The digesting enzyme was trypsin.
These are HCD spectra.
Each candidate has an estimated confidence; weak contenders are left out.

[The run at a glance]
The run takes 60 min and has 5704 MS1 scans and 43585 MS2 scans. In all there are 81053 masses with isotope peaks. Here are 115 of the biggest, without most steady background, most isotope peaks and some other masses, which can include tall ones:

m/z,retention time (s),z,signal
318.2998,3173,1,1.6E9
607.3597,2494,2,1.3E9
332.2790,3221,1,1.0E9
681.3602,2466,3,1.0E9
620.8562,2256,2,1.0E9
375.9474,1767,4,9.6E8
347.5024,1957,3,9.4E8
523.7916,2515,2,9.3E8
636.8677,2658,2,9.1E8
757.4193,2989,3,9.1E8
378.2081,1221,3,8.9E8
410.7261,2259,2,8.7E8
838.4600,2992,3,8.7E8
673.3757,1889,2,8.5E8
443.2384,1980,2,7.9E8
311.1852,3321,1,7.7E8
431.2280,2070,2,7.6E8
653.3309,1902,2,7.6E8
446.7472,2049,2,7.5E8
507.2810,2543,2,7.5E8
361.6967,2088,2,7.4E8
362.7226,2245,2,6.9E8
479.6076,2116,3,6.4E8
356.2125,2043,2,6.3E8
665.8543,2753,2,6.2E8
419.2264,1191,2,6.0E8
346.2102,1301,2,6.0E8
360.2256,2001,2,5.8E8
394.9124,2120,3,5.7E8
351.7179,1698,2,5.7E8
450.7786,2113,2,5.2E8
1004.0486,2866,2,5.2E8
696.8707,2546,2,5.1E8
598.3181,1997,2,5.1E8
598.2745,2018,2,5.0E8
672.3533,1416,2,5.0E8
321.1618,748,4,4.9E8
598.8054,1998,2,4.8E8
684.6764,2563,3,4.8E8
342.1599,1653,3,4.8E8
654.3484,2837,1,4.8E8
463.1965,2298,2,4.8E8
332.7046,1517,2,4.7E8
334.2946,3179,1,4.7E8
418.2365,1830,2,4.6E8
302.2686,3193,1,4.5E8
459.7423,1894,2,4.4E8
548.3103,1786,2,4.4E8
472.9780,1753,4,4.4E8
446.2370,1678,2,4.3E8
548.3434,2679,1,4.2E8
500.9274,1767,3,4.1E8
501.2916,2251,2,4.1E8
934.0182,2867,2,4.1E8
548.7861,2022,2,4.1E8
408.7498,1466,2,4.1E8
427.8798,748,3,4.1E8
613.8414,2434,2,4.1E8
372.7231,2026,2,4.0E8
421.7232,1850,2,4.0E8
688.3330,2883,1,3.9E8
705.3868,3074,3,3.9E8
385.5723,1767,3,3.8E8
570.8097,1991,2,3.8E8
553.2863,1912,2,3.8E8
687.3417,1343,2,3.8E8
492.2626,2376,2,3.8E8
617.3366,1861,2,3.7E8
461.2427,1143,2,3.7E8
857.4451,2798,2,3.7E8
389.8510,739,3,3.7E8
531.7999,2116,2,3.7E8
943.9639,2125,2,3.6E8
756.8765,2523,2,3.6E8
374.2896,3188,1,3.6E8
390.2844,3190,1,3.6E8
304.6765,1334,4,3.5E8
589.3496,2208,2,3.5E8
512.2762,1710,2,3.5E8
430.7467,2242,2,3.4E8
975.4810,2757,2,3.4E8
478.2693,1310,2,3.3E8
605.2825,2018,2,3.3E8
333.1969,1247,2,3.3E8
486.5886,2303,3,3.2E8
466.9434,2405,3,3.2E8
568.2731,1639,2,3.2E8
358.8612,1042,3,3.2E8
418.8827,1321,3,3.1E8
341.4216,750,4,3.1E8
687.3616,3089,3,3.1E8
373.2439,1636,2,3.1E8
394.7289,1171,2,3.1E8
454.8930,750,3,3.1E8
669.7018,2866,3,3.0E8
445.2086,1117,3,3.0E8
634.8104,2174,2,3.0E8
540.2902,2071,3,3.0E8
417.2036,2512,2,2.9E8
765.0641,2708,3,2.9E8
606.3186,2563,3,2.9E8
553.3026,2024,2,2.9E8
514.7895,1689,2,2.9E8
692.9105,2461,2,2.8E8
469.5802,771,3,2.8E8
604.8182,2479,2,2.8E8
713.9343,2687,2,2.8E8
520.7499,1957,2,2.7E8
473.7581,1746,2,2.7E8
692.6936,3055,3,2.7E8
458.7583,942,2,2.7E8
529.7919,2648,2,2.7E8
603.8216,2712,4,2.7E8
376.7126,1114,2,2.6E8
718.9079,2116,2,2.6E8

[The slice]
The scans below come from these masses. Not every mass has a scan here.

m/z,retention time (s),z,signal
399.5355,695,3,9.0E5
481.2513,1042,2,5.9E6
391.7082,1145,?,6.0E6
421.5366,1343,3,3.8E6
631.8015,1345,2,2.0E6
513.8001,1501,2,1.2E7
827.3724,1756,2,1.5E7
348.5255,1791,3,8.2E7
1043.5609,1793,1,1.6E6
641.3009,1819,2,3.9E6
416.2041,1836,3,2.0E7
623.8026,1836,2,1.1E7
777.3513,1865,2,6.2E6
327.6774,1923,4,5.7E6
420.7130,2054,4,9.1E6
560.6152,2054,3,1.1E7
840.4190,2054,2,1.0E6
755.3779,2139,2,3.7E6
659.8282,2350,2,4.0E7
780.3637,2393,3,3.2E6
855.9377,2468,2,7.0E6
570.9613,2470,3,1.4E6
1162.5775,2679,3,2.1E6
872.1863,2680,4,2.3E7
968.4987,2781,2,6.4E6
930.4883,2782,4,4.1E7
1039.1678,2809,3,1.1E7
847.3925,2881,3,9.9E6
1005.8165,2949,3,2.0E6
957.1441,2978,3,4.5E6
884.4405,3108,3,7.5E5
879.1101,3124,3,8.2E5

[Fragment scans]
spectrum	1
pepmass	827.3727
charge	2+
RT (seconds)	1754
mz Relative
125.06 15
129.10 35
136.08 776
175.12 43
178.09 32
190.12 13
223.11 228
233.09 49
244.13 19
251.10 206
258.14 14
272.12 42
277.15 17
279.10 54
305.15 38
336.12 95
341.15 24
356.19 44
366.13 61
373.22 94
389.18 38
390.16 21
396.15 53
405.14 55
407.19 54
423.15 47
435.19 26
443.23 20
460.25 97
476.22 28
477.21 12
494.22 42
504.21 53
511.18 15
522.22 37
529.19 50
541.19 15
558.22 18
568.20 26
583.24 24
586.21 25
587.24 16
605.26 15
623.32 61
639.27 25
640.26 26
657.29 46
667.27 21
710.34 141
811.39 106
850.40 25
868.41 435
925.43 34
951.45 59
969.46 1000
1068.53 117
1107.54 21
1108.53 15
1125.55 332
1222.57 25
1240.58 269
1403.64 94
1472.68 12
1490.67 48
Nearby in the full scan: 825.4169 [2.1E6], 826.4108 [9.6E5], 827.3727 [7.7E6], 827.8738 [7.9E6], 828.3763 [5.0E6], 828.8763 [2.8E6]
Putative peptide: YSYDGVTGTSYSPTR [confident]
Marked peaks: y9 969.46 | imm Y 136.08 | y8 868.41 | y11 1125.55 | y12 1240.58 | a2 223.11 | b2 251.10 | y6 710.34 | y10 1068.53 | y7 811.39 | y4 460.25 | int. YDG 336.12 | y3 373.22 | y13 1403.64 | int. SYD 366.13 | y5 623.32 | y9-H2O 951.45 | int. YD 279.10 | b3-H2O 396.15 | b4 529.19 | b2-H2O 233.09 | y14 1490.67 | int. SYDG 423.15 | y3-NH3 356.19 | y1 175.12 | int. DGV 272.12 | int. YDGV 435.19 | b5-H2O 568.20 | y12-H2O 1222.57 | b5 586.21 | y8-H2O 850.40 | y11-H2O 1107.54 | b6-H2O 667.27 | y4-NH3 443.23 | a5 558.22 | b4-H2O 511.18 | y11-NH3 1108.53 | int. GVT 258.14

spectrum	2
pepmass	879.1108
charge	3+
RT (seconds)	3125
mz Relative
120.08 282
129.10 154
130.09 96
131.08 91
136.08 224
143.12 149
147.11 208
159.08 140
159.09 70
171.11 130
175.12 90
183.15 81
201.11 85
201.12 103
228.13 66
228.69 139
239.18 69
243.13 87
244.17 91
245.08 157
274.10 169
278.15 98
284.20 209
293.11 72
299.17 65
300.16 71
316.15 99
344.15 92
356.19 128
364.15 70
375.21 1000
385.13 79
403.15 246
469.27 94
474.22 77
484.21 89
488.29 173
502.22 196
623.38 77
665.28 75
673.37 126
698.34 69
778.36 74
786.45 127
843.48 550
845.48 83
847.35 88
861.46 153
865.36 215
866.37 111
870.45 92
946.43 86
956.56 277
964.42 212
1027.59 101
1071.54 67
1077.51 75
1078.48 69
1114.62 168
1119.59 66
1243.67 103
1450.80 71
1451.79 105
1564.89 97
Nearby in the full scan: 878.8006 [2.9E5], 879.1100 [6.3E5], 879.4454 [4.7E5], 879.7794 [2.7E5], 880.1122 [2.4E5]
Putative peptide: SADEVYEAVISDLESAIGLNALPMK [confident]
Marked peaks: y3 375.21 | y8 843.48 | y9 956.56 | b4 403.15 | imm Y 136.08 | b8 865.36 | b9 964.42 | int. AVI 284.20 | y1 147.11 | b5 502.22 | y4 488.29 | b3 274.10 | y11 1114.62 | int. DE 245.08 | y1-H2O 129.10 | int. AV-CO 143.12 | b2 159.08 | int. AV 171.11 | int. GLNA 356.19 | y7 786.45 | y6 673.37 | int. IS 201.12 | y12 1243.67 | y10 1027.59 | int. ISD 316.15 | y2 278.15 | y1-NH3 130.09 | int. DEV 344.15 | a2 131.08 | b5-H2O 484.21 | b8-H2O 847.35 | int. LE 243.13 | b4-H2O 385.13 | b10 1077.51 | b6 665.28 | int. YE 293.11 | int. EAV 300.16 | int. YEA 364.15 | int. LN 228.13 | int. LNA 299.17

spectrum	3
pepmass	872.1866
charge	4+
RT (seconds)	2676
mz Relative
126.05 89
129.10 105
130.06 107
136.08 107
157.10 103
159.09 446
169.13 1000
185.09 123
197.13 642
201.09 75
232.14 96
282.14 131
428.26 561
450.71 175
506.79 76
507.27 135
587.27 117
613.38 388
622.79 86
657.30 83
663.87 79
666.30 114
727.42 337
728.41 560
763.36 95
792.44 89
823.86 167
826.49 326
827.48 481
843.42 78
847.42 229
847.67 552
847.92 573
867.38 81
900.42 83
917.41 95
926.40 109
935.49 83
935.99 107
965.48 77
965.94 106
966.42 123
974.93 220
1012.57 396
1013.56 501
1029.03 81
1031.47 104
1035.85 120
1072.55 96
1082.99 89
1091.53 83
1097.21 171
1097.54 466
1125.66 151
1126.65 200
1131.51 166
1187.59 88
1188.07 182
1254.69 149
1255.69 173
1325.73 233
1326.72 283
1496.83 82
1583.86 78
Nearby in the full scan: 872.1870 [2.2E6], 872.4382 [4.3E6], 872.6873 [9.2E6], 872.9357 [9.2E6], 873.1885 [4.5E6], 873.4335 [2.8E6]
Putative peptide: VPPSPDTPAHLC[Carbamidomethyl]ASWESASGIAELWVNGKPVGR [fairly confident]
Marked peaks: a2 169.13 | b2 197.13 | y32++++ 13C2 847.92 | y4 428.26 | y32++++ 13C 847.67 | y31+++ 13C 1097.54 | imm W 159.09 | y9 1012.57 | y6 613.38 | y7 727.42 | y8 826.49 | y12 13C 1326.72 | y12 1325.73 | y32++++ 847.42 | y31+++ 1097.21 | y10 1125.66 | y11 1254.69 | int. PPS 282.14 | y29+++ 1035.85 | y18++ 13C 935.99 | y2 232.14 | y22++ 1187.59 | y18++ 935.49 | y9++ 506.79

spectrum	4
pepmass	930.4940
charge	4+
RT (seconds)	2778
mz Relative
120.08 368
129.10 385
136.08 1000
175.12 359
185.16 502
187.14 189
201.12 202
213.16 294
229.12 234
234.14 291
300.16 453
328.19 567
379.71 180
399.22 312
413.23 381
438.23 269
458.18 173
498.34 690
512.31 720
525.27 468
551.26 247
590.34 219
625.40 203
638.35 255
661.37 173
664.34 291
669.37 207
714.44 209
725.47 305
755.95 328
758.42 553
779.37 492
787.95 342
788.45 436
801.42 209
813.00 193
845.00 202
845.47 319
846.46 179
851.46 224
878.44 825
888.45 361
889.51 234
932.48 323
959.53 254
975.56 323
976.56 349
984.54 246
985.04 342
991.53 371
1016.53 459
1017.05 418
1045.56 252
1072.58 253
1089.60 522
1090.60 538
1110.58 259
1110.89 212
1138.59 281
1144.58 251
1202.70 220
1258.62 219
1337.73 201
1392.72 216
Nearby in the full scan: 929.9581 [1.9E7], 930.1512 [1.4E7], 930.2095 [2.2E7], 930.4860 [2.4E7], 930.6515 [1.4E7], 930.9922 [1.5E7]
Putative peptide: VLDLAIPVNRPGQLQSFLLSGNQNQQSYLSGFSK [fairly confident]
Marked peaks: imm Y 136.08 | b5 512.31 | b3 328.19 | a2 185.16 | y14++ 779.37 | y5 525.27 | int. DLA 300.16 | y1-H2O 129.10 | imm F 120.08 | y8 888.45 | b2 213.16 | y2 234.14 | y4 438.23 | y6 638.35 | y10 1144.58 | y11 1258.62 | y25++ 1392.72 | y7 801.42 | b6 625.40

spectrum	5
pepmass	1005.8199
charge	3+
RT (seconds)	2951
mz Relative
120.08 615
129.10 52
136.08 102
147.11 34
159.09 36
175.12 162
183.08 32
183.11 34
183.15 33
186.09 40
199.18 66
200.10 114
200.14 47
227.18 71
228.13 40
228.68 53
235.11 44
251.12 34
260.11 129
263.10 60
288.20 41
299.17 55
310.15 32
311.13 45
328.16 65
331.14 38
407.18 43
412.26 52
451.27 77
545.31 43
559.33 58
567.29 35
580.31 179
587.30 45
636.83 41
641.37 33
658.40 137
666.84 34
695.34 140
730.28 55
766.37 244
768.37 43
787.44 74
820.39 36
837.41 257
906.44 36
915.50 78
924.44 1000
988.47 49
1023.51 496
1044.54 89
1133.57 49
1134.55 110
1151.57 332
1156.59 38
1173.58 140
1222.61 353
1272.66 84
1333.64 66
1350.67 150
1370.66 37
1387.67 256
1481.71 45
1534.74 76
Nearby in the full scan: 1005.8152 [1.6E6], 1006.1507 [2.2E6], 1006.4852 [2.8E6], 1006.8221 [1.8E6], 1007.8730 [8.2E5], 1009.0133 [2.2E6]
Putative peptide: LLGQFVEQEEVDFMQAQVSAADEYLR [confident]
Marked peaks: y8 924.44 | imm F 120.08 | y9 1023.51 | y11 1222.61 | y10 1151.57 | y7 837.41 | b12 1387.67 | y6 766.37 | y4 580.31 | y1 175.12 | y12 1350.67 | b10 1173.58 | y5 695.34 | b6 658.40 | int. MQ 260.11 | int. QA 200.10 | y10-NH3 1134.55 | imm Y 136.08 | b9 1044.54 | b11 1272.66 | b8 915.50 | y3 451.27 | b13 1534.74 | b7 787.44 | b2 227.18 | a2 199.18 | y12-NH3 1333.64 | int. QAQ 328.16 | int. DF 263.10 | b5 559.33 | int. LGQ 299.17 | b4 412.26 | y10-H2O 1133.57 | int. QV-CO 200.14 | y13 1481.71 | int. DF-CO 235.11 | int. FMQ 407.18 | y2 288.20 | int. GQ 186.09 | int. QV 228.13 | int. MQA 331.14 | b12-NH3 1370.66 | y7-NH3 820.39 | y8-H2O 906.44 | y12-H2O++ 666.84 | b6-NH3 641.37

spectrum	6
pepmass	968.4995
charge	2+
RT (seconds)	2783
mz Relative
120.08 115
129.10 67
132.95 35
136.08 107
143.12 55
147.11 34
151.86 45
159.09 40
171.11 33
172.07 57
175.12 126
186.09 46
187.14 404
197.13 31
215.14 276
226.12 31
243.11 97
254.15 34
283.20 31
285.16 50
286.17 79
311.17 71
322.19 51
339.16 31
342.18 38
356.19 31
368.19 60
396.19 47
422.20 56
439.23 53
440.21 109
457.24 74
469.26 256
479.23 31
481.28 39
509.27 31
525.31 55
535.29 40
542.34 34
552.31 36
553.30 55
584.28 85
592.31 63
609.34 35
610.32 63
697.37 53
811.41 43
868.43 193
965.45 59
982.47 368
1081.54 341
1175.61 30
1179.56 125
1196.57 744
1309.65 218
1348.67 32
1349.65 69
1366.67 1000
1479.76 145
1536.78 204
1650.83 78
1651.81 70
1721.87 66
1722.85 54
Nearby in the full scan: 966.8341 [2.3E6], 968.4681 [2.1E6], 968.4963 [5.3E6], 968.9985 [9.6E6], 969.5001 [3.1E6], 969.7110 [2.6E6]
Putative peptide: TLANGLGIDVNGNLDFFR [confident]
Marked peaks: y12 1366.67 | y10 1196.57 | a2 187.14 | y8 982.47 | y9 1081.54 | b2 215.14 | y3 469.26 | y11 1309.65 | y14 1536.78 | y7 868.43 | y13 1479.76 | y1 175.12 | imm F 120.08 | b5-NH3 440.21 | int. ANG 243.11 | y4 584.28 | b3 286.17 | y15 1650.83 | b5 457.24 | y12-NH3 1349.65 | b7-NH3 610.32 | y8-NH3 965.45 | int. NG 172.07 | int. GL-CO 143.12 | b6-NH3 553.30 | b5-H2O 439.23 | y5 697.37 | y2 322.19 | int. NGL 285.16 | int. AN 186.09 | y6 811.41 | int. NGLG 342.18 | b6-H2O 552.31 | b7-H2O 609.34 | int. GL 171.11 | y12-H2O 1348.67 | int. LANG 356.19 | b2-H2O 197.13

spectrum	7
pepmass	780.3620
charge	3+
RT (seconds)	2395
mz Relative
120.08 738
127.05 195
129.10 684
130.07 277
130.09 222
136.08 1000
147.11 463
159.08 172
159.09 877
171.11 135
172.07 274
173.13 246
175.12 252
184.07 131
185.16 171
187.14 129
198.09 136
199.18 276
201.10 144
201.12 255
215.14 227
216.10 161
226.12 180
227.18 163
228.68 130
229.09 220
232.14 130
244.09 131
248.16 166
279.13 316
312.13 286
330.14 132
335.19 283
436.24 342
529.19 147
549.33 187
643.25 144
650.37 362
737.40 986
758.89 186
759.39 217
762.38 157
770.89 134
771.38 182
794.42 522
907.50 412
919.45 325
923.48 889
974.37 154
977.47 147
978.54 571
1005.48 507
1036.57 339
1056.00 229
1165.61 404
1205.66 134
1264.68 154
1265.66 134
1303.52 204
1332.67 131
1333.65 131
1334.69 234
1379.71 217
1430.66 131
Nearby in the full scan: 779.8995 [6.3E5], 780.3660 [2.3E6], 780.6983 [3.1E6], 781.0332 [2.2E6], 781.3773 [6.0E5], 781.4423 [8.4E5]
Putative peptide: GGGGTGDTGYHDVEIWSTLTSTK [confident]
Marked peaks: imm Y 136.08 | y7 737.40 | y8 923.48 | imm W 159.09 | y1-H2O 129.10 | y18++ 1005.48 | y1 147.11 | y10 1165.61 | y6 650.37 | y4 436.24 | y9 1036.57 | y16++ 919.45 | b5-H2O 312.13 | y3 335.19 | b3 172.07 | y19++ 1056.00 | int. TL 215.14 | y1-NH3 130.09 | b4 229.09 | y13++ 13C 759.39 | y12 1379.71 | b14 1303.52 | y5 549.33 | y13++ 758.89 | int. GT 159.08 | y2 248.16 | int. GGT 216.10 | y11 1264.68 | a4 201.10 | b14-H2O++ 643.25 | int. GGT-H2O 198.09 | b5 330.14 | int. TL-CO 187.14

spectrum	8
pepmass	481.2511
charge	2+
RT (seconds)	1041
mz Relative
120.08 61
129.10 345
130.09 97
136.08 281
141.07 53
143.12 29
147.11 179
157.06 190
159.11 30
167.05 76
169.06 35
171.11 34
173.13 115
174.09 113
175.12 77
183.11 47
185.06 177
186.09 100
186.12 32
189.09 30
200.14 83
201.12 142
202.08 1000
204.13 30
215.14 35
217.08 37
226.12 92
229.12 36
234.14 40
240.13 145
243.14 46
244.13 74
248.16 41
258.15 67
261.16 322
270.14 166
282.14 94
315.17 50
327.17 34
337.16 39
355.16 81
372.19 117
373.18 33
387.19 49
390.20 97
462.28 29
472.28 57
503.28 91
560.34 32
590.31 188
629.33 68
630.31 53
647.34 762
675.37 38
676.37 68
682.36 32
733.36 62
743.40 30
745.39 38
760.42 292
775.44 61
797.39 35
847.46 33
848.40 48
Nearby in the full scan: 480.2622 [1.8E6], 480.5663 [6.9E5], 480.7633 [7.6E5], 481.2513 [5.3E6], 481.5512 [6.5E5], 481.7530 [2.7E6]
Putative peptide: KN[Deamidated]AGTVENK [fairly confident]
Marked peaks: y6 647.34 | y1-H2O 129.10 | y2 261.16 | y5 590.31 | y1 147.11 | int. GTV-H2O 240.13 | b4 372.19 | y1-NH3 130.09 | y3 390.20 | b2-H2O 226.12 | b4-NH3 355.16 | b2 244.13 | y6-H2O 629.33 | int. GTV 258.15 | y6-NH3 630.31 | b3 315.17 | int. GTVE 387.19 | y3-NH3 373.18

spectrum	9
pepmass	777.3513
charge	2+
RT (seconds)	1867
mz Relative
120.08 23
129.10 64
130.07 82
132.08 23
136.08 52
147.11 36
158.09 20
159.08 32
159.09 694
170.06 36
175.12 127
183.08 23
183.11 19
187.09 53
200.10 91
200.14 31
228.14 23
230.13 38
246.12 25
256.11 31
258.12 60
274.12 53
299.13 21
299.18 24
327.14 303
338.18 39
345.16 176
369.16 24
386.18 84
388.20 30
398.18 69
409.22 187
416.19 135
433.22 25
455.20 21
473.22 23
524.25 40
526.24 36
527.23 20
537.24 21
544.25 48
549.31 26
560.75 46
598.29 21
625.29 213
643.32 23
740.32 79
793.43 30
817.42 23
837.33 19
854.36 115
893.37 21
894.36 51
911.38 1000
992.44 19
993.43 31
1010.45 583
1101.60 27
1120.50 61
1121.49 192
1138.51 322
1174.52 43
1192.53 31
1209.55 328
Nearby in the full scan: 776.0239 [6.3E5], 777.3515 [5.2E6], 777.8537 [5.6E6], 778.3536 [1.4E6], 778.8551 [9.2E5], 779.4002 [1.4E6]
Putative peptide: ASWAQVGNDTDAYR [confident]
Marked peaks: y8 911.38 | imm W 159.09 | y9 1010.45 | y11 1209.55 | y10 1138.51 | b3-H2O 327.14 | y5 625.29 | y10-NH3 1121.49 | y3 409.22 | b3 345.16 | b4 416.19 | y1 175.12 | y7 854.36 | int. AQ 200.10 | int. WAQ 386.18 | y6 740.32 | b4-H2O 398.18 | y10-H2O 1120.50 | int. WA 258.12 | int. SW 274.12 | imm Y 136.08 | y8-NH3 894.36 | b5 544.25 | y10-H2O++ 560.75 | y4 524.25 | y2 338.18 | int. WA-CO 230.13 | b5-H2O 526.24 | b2 159.08 | int. QV-CO 200.14 | int. SW-H2O 256.11 | y9-NH3 993.43 | a4 388.20 | int. SW-CO 246.12 | int. SWAQ 473.22 | int. QV 228.14 | b6 643.32 | y8-H2O 893.37 | y1-NH3 158.09 | y9-H2O 992.44 | y7-NH3 837.33

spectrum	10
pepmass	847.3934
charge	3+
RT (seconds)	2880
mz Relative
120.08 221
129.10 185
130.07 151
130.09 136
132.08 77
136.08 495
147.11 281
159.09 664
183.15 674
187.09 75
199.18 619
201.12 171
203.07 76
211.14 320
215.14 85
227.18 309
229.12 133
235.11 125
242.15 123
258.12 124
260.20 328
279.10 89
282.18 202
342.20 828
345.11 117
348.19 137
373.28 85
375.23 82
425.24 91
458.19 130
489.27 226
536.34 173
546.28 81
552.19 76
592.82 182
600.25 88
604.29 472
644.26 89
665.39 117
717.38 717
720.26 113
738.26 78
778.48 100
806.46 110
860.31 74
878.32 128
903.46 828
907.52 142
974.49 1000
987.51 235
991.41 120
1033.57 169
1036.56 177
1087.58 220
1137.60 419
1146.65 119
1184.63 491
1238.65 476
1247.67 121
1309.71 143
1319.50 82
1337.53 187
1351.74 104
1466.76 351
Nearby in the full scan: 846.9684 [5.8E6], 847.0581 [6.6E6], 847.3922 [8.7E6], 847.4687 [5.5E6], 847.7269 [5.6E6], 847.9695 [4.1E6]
Putative peptide: YDDGTWGTISDGSPIAWLDNDLK selected as M+1 [confident]
Marked peaks: y8 974.49 | y7 903.46 | y6 717.38 | int. PI-CO 183.15 | imm W 159.09 | imm Y 136.08 | y10 1184.63 | y5 604.29 | y2 260.20 | int. PI 211.14 | y1 147.11 | y4 489.27 | y9 1087.58 | int. PIA 282.18 | b13-H2O 1337.53 | y1-H2O 129.10 | y10++ 592.82 | int. IS 201.12 | y1-NH3 130.09 | int. LD 229.12 | int. LDND 458.19 | b8-H2O 878.32 | int. AW 258.12 | b9-H2O 991.41 | int. DND 345.11 | b6-H2O 720.26 | b2 279.10 | int. TI 215.14 | y3 375.23 | int. SD 203.07 | b5 552.19

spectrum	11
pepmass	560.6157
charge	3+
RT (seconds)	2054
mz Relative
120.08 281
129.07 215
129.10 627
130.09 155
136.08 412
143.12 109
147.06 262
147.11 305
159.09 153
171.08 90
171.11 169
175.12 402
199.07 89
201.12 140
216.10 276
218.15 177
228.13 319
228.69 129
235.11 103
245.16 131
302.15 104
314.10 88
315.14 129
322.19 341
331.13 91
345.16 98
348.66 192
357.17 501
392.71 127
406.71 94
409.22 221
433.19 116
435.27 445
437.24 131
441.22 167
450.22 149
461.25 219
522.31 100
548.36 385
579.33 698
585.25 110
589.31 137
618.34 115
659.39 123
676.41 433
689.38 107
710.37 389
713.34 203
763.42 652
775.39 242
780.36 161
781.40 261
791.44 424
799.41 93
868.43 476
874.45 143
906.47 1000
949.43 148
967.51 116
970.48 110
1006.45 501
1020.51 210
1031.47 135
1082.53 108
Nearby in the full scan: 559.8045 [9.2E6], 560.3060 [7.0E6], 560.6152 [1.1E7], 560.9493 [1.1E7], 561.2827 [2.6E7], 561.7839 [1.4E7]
Putative peptide: KFGQHDVSAMGLFSR [confident]
Marked peaks: y5 579.33 | b6++ 357.17 | y8 868.43 | y1 175.12 | y6 710.37 | imm F 120.08 | y7 781.40 | y3 409.22 | b4 461.25 | b6 713.34 | b6-NH3++ 348.66 | b8-H2O++ 441.22 | b8++ 450.22 | y9 967.51 | b9 970.48 | y10 1082.53 | int. MGL 302.15 | y4 522.31 | b7++ 406.71

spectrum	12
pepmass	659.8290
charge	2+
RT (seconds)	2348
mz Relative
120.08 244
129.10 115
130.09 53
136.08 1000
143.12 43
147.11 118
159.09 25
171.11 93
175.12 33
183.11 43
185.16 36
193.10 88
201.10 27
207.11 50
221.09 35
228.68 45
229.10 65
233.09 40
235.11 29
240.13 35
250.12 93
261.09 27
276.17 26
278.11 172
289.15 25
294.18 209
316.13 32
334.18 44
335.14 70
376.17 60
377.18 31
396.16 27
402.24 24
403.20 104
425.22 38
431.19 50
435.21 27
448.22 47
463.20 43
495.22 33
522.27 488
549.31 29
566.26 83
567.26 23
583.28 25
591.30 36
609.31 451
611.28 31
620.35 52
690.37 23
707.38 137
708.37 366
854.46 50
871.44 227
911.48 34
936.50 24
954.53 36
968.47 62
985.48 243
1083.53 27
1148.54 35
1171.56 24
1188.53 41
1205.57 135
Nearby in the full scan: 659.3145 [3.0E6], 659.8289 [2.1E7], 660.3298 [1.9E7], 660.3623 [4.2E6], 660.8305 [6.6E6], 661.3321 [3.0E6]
Putative peptide: LGYNYVSPMFK [confident]
Marked peaks: imm Y 136.08 | y4 522.27 | y5 609.31 | y6 708.37 | imm F 120.08 | y8 985.48 | y7 871.44 | y2 294.18 | int. YN 278.11 | y10 1205.57 | y1 147.11 | y1-H2O 129.10 | int. YN-CO 250.12 | b2 171.11 | int. GY-CO 193.10 | y9-NH3++ 566.26 | int. GYN 335.14 | int. PM 229.10 | int. PMF 376.17 | y1-NH3 130.09 | b4-NH3 431.19 | b4 448.22 | b3 334.18 | a2 143.12 | int. SPMF 463.20 | y3 425.22 | y5-H2O 591.30 | int. GY 221.09 | y9 1148.54 | int. SPM 316.13 | b5 611.28 | int. NYV 377.18 | int. PM-CO 201.10 | y2-H2O 276.17 | a5 583.28 | y6-H2O 690.37

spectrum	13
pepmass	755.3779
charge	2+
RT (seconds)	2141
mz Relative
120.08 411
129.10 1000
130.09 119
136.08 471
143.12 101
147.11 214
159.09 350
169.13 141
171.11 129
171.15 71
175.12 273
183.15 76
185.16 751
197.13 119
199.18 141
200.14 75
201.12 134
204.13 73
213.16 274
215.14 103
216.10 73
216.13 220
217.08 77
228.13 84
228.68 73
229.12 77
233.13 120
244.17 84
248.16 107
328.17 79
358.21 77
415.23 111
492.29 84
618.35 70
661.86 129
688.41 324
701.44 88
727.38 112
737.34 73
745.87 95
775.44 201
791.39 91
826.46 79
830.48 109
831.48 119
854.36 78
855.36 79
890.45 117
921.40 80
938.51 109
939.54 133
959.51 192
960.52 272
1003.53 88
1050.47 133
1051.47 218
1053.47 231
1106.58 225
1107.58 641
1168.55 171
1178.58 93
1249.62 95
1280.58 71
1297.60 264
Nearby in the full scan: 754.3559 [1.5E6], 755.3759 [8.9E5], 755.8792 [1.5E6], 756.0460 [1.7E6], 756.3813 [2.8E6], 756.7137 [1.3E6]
Putative peptide: LVEDDYSPVMITK [confident]
Marked peaks: y1-H2O 129.10 | a2 185.16 | imm Y 136.08 | y6 688.41 | b2 213.16 | y11 1297.60 | y1 147.11 | y7 775.44 | y10 1168.55 | y1-NH3 130.09 | y8 938.51 | y2 248.16 | y4 492.29 | int. PVM 328.17 | y11-NH3 1280.58

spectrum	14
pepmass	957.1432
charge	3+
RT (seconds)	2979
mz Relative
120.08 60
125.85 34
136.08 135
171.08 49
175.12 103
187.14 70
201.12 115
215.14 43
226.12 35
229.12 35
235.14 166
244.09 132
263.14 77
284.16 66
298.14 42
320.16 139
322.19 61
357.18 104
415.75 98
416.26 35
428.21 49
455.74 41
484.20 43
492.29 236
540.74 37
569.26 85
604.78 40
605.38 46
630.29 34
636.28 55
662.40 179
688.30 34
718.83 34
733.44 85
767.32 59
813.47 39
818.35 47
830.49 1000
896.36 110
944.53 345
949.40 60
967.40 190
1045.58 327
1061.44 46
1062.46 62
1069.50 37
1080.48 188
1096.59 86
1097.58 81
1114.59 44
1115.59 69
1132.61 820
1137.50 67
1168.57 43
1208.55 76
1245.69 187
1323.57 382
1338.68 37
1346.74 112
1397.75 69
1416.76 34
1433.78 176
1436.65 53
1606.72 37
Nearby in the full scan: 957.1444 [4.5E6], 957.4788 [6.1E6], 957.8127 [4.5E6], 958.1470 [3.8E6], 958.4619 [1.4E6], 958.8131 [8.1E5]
Putative peptide: no confident match

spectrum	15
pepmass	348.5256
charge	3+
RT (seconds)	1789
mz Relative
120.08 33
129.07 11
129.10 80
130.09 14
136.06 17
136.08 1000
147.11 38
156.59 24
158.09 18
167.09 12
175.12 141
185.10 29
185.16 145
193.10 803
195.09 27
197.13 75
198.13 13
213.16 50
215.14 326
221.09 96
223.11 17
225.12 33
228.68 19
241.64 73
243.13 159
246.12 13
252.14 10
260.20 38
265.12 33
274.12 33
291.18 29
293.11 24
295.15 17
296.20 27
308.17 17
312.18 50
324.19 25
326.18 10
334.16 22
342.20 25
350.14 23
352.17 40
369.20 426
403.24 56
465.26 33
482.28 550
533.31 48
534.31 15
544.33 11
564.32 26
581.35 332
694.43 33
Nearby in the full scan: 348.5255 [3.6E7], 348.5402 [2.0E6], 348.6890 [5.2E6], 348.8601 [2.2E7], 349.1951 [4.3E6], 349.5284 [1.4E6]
Putative peptide: GYELVLGHR [confident]
Marked peaks: imm Y 136.08 | a2 193.10 | y4 482.28 | y3 369.20 | y5 581.35 | int. EL-CO 215.14 | int. EL 243.13 | int. LV-CO 185.16 | y1 175.12 | b2 221.09 | y4++ 241.64 | y7-H2O++ 403.24 | y2 312.18 | int. LV 213.16 | y3-NH3 352.17 | int. YE-CO 265.12 | int. EL-H2O 225.12 | y4-NH3 465.26 | y6 694.43 | y3++ 185.10 | y5++ 291.18 | int. GH 195.09 | y5-NH3 564.32 | int. ELV-H2O 324.19 | int. ELV 342.20 | y2++ 156.59 | int. YE 293.11 | b3 350.14 | y1-NH3 158.09 | y2-NH3 295.15 | int. LGH 308.17 | int. GH-CO 167.09

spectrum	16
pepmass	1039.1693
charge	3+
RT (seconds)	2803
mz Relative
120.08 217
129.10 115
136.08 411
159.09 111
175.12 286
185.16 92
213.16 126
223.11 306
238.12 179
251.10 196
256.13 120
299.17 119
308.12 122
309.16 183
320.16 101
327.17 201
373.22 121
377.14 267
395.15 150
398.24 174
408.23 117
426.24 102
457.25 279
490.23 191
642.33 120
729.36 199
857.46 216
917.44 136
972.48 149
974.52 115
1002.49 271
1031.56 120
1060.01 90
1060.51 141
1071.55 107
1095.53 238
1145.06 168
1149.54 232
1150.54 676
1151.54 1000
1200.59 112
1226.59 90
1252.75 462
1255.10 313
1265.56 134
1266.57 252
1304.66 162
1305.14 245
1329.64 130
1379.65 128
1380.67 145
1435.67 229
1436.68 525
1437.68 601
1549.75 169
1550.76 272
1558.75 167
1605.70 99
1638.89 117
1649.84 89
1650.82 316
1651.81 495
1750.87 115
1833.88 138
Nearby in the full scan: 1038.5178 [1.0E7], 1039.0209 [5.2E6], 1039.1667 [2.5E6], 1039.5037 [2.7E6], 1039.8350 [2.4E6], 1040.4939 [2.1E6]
Putative peptide: SYGSIVGYVADGIFQTQEEVDKSGQPNAR [leaning]
Marked peaks: b12-H2O 1151.54 | imm Y 136.08 | y23++ 1255.10 | a2 223.11 | y1 175.12 | y4 457.25 | y18++ 1002.49 | b4-H2O 377.14 | y20++ 1095.53 | b27++ 1435.67 | imm F 120.08 | y8 857.46 | y7 729.36 | b2 251.10 | b5-H2O 490.23 | y21++ 1145.06 | y14 1558.75 | b4 395.15 | y9 972.48 | y19++ 13C 1060.51 | y16 1833.88 | y16++ 917.44 | y12 1329.64 | int. IV 213.16 | b3 308.12 | y6 642.33 | y11 1200.59 | y10 1071.55 | int. VGY 320.16 | int. IV-CO 185.16 | y19++ 1060.01 | y22++ 1226.59

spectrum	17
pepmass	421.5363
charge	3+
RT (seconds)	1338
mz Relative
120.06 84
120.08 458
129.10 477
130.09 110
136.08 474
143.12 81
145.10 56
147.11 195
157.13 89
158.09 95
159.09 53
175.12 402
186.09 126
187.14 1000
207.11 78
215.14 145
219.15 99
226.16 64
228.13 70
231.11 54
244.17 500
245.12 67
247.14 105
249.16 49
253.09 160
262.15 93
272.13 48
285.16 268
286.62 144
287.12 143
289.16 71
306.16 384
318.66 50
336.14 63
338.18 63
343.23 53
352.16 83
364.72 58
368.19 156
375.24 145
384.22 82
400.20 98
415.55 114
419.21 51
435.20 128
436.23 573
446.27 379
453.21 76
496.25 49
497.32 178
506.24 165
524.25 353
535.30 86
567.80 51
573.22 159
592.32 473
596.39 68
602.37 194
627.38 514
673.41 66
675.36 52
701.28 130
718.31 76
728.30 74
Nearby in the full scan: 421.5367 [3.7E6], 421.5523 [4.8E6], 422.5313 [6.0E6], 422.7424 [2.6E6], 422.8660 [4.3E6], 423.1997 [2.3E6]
Putative peptide: HDVTAM[Oxidation]GVFNR [confident]
Marked peaks: y3 436.23 | y5 592.32 | imm F 120.08 | y1 175.12 | b5 524.25 | b5-H2O 506.24 | b2 253.09 | b4-H2O 435.20 | prec-CH4SO+++ 400.20 | y1-NH3 158.09 | y4 535.30 | b3 352.16 | b4 453.21 | b7 728.30 | y2 289.16 | b6++ 336.14 | y6-CH4SO 675.36 | y3-NH3 419.21 | a5 496.25 | y2-NH3 272.13

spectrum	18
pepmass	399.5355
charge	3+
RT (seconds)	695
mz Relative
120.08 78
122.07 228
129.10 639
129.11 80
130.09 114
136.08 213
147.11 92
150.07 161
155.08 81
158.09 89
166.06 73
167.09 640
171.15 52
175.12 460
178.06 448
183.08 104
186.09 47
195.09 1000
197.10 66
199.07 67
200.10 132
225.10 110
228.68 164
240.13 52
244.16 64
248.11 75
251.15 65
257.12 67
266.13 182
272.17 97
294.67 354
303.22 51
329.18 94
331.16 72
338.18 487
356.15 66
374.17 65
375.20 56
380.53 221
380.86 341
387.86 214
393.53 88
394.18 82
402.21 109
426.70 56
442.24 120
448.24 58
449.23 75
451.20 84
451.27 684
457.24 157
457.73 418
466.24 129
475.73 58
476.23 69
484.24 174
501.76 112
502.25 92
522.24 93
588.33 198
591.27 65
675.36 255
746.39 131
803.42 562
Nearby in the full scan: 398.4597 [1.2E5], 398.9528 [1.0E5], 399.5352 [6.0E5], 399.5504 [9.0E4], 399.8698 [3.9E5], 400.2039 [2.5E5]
Putative peptide: GHAQGASHLYR [confident]
Marked peaks: b2 195.09 | y3 451.27 | a2 167.09 | y7 803.42 | y2 338.18 | y1 175.12 | y8-NH3++ 457.73 | y4++ 294.67 | y5 675.36 | y10+++ 380.53 | imm Y 136.08 | y4 588.33 | b3 266.13 | y8-H2O++ 457.24 | int. AQ 200.10 | y6 746.39 | y8++ 466.24 | y9++ 501.76 | int. SH 225.10 | y7++ 402.21 | y5-H2O++ 329.18 | b6 522.24 | y1-NH3 158.09 | prec-H2O+++ 393.53 | b5 451.20 | b4 394.18 | imm R 129.11 | b3-H2O 248.11 | int. AQG 257.12 | int. SH-CO 197.10 | b7-H2O 591.27 | int. HL 251.15 | int. QG 186.09

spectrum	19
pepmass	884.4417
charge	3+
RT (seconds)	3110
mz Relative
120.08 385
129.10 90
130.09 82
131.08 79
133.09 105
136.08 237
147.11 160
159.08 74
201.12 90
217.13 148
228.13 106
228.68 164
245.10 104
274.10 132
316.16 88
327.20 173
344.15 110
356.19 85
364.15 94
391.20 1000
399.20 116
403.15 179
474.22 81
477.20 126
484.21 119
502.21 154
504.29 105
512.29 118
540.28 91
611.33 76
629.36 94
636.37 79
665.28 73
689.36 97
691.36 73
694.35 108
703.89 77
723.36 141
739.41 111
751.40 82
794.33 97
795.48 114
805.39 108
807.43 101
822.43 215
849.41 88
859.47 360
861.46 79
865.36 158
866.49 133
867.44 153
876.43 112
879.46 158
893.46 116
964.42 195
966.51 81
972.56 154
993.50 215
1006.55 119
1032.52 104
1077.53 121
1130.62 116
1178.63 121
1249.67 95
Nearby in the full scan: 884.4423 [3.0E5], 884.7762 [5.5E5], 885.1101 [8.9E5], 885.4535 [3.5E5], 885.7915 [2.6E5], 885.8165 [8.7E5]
Against scan 2, the neutral mass is about 15.99 Da heavier. The peaks in common include that scan's b2, b3, b4, b5, b6, b8, b9 and y1. Shifted by that mass: scan 2's y3 to 391.20, y4 to 504.29, y6 to 689.36, y8 to 859.47, y9 to 972.56.
Putative peptide: SADEVYEAVISDLESAIGLNALPM[Oxidation]K [confident]
Marked peaks: y3 391.20 | y8 859.47 | imm Y 136.08 | b9 964.42 | b4 403.15 | y3-CH4SO 327.20 | y1 147.11 | b8 865.36 | y9 972.56 | b5 502.21 | b3 274.10 | b5-H2O 484.21 | y11 1130.62 | int. DEV 344.15 | int. LN 228.13 | y4 504.29 | int. PM[Oxidation] 245.10 | y6 689.36 | b7 794.33 | int. YEA 364.15 | y1-H2O 129.10 | int. IS 201.12 | int. GLNA 356.19 | y1-NH3 130.09 | a5 474.22 | a2 131.08 | b2 159.08 | b6 665.28

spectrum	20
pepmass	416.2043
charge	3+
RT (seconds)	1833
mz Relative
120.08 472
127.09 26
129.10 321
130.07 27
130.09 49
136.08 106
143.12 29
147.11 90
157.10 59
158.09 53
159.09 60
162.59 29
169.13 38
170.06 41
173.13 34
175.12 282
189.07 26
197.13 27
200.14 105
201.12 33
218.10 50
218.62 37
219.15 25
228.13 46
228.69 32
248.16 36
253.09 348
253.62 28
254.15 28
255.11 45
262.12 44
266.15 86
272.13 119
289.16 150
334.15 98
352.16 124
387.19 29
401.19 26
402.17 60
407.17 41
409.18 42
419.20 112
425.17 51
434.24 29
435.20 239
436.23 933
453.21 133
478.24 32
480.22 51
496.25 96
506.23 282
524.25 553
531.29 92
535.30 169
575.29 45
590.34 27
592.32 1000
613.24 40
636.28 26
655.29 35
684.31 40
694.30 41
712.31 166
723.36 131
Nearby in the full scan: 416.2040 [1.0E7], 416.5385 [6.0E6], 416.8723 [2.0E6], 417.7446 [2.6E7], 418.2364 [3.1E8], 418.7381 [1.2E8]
Against scan 17, this peptide measures about 16.00 Da lighter. Recurring here: scan 17's b3, b4, b5, y1, y2, y3, y4 and y5. Moved by the same mass: that scan's b7 to 712.31.
Putative peptide: HDVTAMGVFNR [confident]
Marked peaks: y5 592.32 | y3 436.23 | b5 524.25 | imm F 120.08 | b2 253.09 | int. GV-CO 129.10 | y1 175.12 | b5-H2O 506.23 | b4-H2O 435.20 | y4 535.30 | b7 712.31 | y2 289.16 | b4 453.21 | y6 723.36 | b3 352.16 | y2-NH3 272.13 | y3-NH3 419.20 | b3-H2O 334.15 | a5 496.25 | int. GV 157.10 | y1-NH3 158.09 | b4-H2O++ 218.10 | y5-NH3 575.29 | int. FN 262.12 | b7-H2O 694.30 | a7 684.31 | y3++ 218.62 | b6 655.29 | int. VT-CO 173.13 | int. VT 201.12 | int. DVTA 387.19 | b5-H2O++ 253.62 | int. MG 189.07

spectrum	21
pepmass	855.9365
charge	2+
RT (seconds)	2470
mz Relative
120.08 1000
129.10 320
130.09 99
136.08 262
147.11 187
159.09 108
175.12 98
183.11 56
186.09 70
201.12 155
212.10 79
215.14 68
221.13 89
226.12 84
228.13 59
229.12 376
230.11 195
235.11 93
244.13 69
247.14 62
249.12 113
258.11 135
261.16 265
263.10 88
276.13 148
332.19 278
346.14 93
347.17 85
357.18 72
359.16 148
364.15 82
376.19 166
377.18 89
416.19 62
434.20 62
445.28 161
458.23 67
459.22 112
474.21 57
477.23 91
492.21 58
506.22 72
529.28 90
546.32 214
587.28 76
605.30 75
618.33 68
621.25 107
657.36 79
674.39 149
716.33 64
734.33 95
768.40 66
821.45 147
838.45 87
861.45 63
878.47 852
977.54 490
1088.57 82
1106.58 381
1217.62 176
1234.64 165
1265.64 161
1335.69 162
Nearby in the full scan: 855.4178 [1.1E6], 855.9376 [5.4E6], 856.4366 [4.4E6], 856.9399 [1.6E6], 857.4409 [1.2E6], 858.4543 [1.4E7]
Putative peptide: IDFTQEVGFQTLANK [confident]
Marked peaks: imm F 120.08 | y8 878.47 | y9 977.54 | y10 1106.58 | b2 229.12 | y1-H2O 129.10 | y3 332.19 | y2 261.16 | y5 546.32 | int. TQ 230.11 | y1 147.11 | y11-NH3 1217.62 | b3 376.19 | y11 1234.64 | y12 1335.69 | y4 445.28 | a2 201.12 | y6 674.39 | int. FQ 276.13 | y7 821.45 | int. QE 258.11 | int. FT 249.12 | b4-H2O 459.22 | y1-NH3 130.09 | b6 734.33 | int. DF-CO 235.11 | int. DFT-H2O 346.14 | b4 477.23 | int. FTQ 377.18 | int. FT-CO 221.13 | int. DF 263.10 | int. DFT 364.15 | y10-H2O 1088.57 | y6-NH3 657.36 | int. TQ-H2O 212.10 | b5-H2O 587.28 | b5 605.30 | int. QEV 357.18 | int. FTQE 506.22 | int. AN 186.09 | y2-NH3 244.13 | int. TL 215.14 | int. TQEV 458.23 | b6-H2O 716.33 | y8-NH3 861.45 | int. GFQT 434.20 | int. DFTQ 492.21

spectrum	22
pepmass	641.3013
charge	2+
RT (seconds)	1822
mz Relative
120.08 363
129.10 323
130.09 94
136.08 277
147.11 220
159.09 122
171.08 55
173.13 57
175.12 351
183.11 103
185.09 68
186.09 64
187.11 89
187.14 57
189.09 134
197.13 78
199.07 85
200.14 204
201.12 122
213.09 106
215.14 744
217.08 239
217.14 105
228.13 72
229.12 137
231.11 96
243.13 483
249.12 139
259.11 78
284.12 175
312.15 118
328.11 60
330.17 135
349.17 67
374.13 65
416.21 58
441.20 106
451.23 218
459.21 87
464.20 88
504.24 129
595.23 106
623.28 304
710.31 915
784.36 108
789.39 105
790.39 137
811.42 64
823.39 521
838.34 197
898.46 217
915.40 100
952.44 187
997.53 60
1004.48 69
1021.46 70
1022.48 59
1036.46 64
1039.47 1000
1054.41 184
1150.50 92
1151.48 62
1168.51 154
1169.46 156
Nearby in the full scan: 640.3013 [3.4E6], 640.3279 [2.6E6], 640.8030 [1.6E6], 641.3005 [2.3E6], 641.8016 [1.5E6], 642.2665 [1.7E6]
Putative peptide: LESEISGDFER [leaning]; or LESELSGDFER [doubtful]
Marked peaks (top candidate): y9 1039.47 | y6 710.31 | a2 215.14 | y7 823.39 | b2 243.13 | imm F 120.08 | y1 175.12 | y5 623.28 | int. ES 217.08 | y3 451.23 | y8 952.44 | y10 1168.51 | b3 330.17 | int. ES-CO 189.09 | int. IS 201.12 | b3-H2O 312.15 | b4-H2O 441.20 | int. IS-H2O 183.11 | y10-H2O 1150.50 | b4 459.21 | int. ES-H2O 199.07 | y9-H2O 1021.46 | y10-NH3 1151.48 | int. IS-CO 173.13

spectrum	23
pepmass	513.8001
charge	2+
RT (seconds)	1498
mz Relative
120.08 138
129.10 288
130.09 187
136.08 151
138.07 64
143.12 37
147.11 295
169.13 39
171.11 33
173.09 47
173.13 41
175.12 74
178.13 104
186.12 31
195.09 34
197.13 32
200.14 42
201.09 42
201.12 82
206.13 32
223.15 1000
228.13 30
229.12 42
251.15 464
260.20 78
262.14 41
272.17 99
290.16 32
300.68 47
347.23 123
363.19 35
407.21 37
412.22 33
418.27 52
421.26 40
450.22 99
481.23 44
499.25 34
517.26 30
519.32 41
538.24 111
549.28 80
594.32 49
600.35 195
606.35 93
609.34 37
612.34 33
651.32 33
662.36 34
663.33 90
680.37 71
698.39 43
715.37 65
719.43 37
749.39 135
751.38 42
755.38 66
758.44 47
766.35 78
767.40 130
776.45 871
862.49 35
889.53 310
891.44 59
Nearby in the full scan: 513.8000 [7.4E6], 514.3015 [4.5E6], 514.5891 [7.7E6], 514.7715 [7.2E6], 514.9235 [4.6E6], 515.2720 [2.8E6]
Putative peptide: HITNLTSLK [fairly confident]
Marked peaks: a2 223.15 | y7 776.45 | b2 251.15 | y8 889.53 | y1 147.11 | y1-H2O 129.10 | y1-NH3 130.09 | b7-H2O 749.39 | b7 767.40 | y3 347.23 | int. SL 201.12 | y2 260.20 | b6 680.37 | y7-H2O 758.44 | int. NL-CO 200.14 | int. SL-CO 173.13 | b6-H2O 662.36 | int. NL 228.13

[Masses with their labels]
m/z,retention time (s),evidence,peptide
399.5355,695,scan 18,GHAQGASHLYR
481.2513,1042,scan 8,KN[Deamidated]AGTVENK
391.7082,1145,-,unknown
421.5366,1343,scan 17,HDVTAM[Oxidation]GVFNR
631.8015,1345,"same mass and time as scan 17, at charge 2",HDVTAM[Oxidation]GVFNR
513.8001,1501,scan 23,HITNLTSLK
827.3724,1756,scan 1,YSYDGVTGTSYSPTR
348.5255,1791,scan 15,GYELVLGHR
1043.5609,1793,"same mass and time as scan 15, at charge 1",GYELVLGHR
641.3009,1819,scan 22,LESEISGDFER (I or L uncertain)
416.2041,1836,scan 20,HDVTAMGVFNR
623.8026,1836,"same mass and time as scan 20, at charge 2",HDVTAMGVFNR
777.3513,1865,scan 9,ASWAQVGNDTDAYR
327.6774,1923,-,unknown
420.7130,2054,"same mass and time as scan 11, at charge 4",KFGQHDVSAMGLFSR
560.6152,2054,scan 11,KFGQHDVSAMGLFSR
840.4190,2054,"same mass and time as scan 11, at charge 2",KFGQHDVSAMGLFSR
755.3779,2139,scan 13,LVEDDYSPVMITK
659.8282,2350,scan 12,LGYNYVSPMFK
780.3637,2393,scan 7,GGGGTGDTGYHDVEIWSTLTSTK
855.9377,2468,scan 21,IDFTQEVGFQTLANK
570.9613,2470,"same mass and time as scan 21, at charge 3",IDFTQEVGFQTLANK
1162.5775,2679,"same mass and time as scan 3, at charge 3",VPPSPDTPAHLC[Carbamidomethyl]ASWESASGIAELWVNGKPVGR
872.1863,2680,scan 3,VPPSPDTPAHLC[Carbamidomethyl]ASWESASGIAELWVNGKPVGR
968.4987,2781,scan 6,TLANGLGIDVNGNLDFFR
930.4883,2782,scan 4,VLDLAIPVNRPGQLQSFLLSGNQNQQSYLSGFSK
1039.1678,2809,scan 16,SYGSIVGYVADGIFQTQEEVDKSGQPNAR (uncertain)
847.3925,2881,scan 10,YDDGTWGTISDGSPIAWLDNDLK selected as M+1
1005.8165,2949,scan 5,LLGQFVEQEEVDFMQAQVSAADEYLR
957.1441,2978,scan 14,unknown
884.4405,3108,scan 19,SADEVYEAVISDLESAIGLNALPM[Oxidation]K
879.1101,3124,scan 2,SADEVYEAVISDLESAIGLNALPMK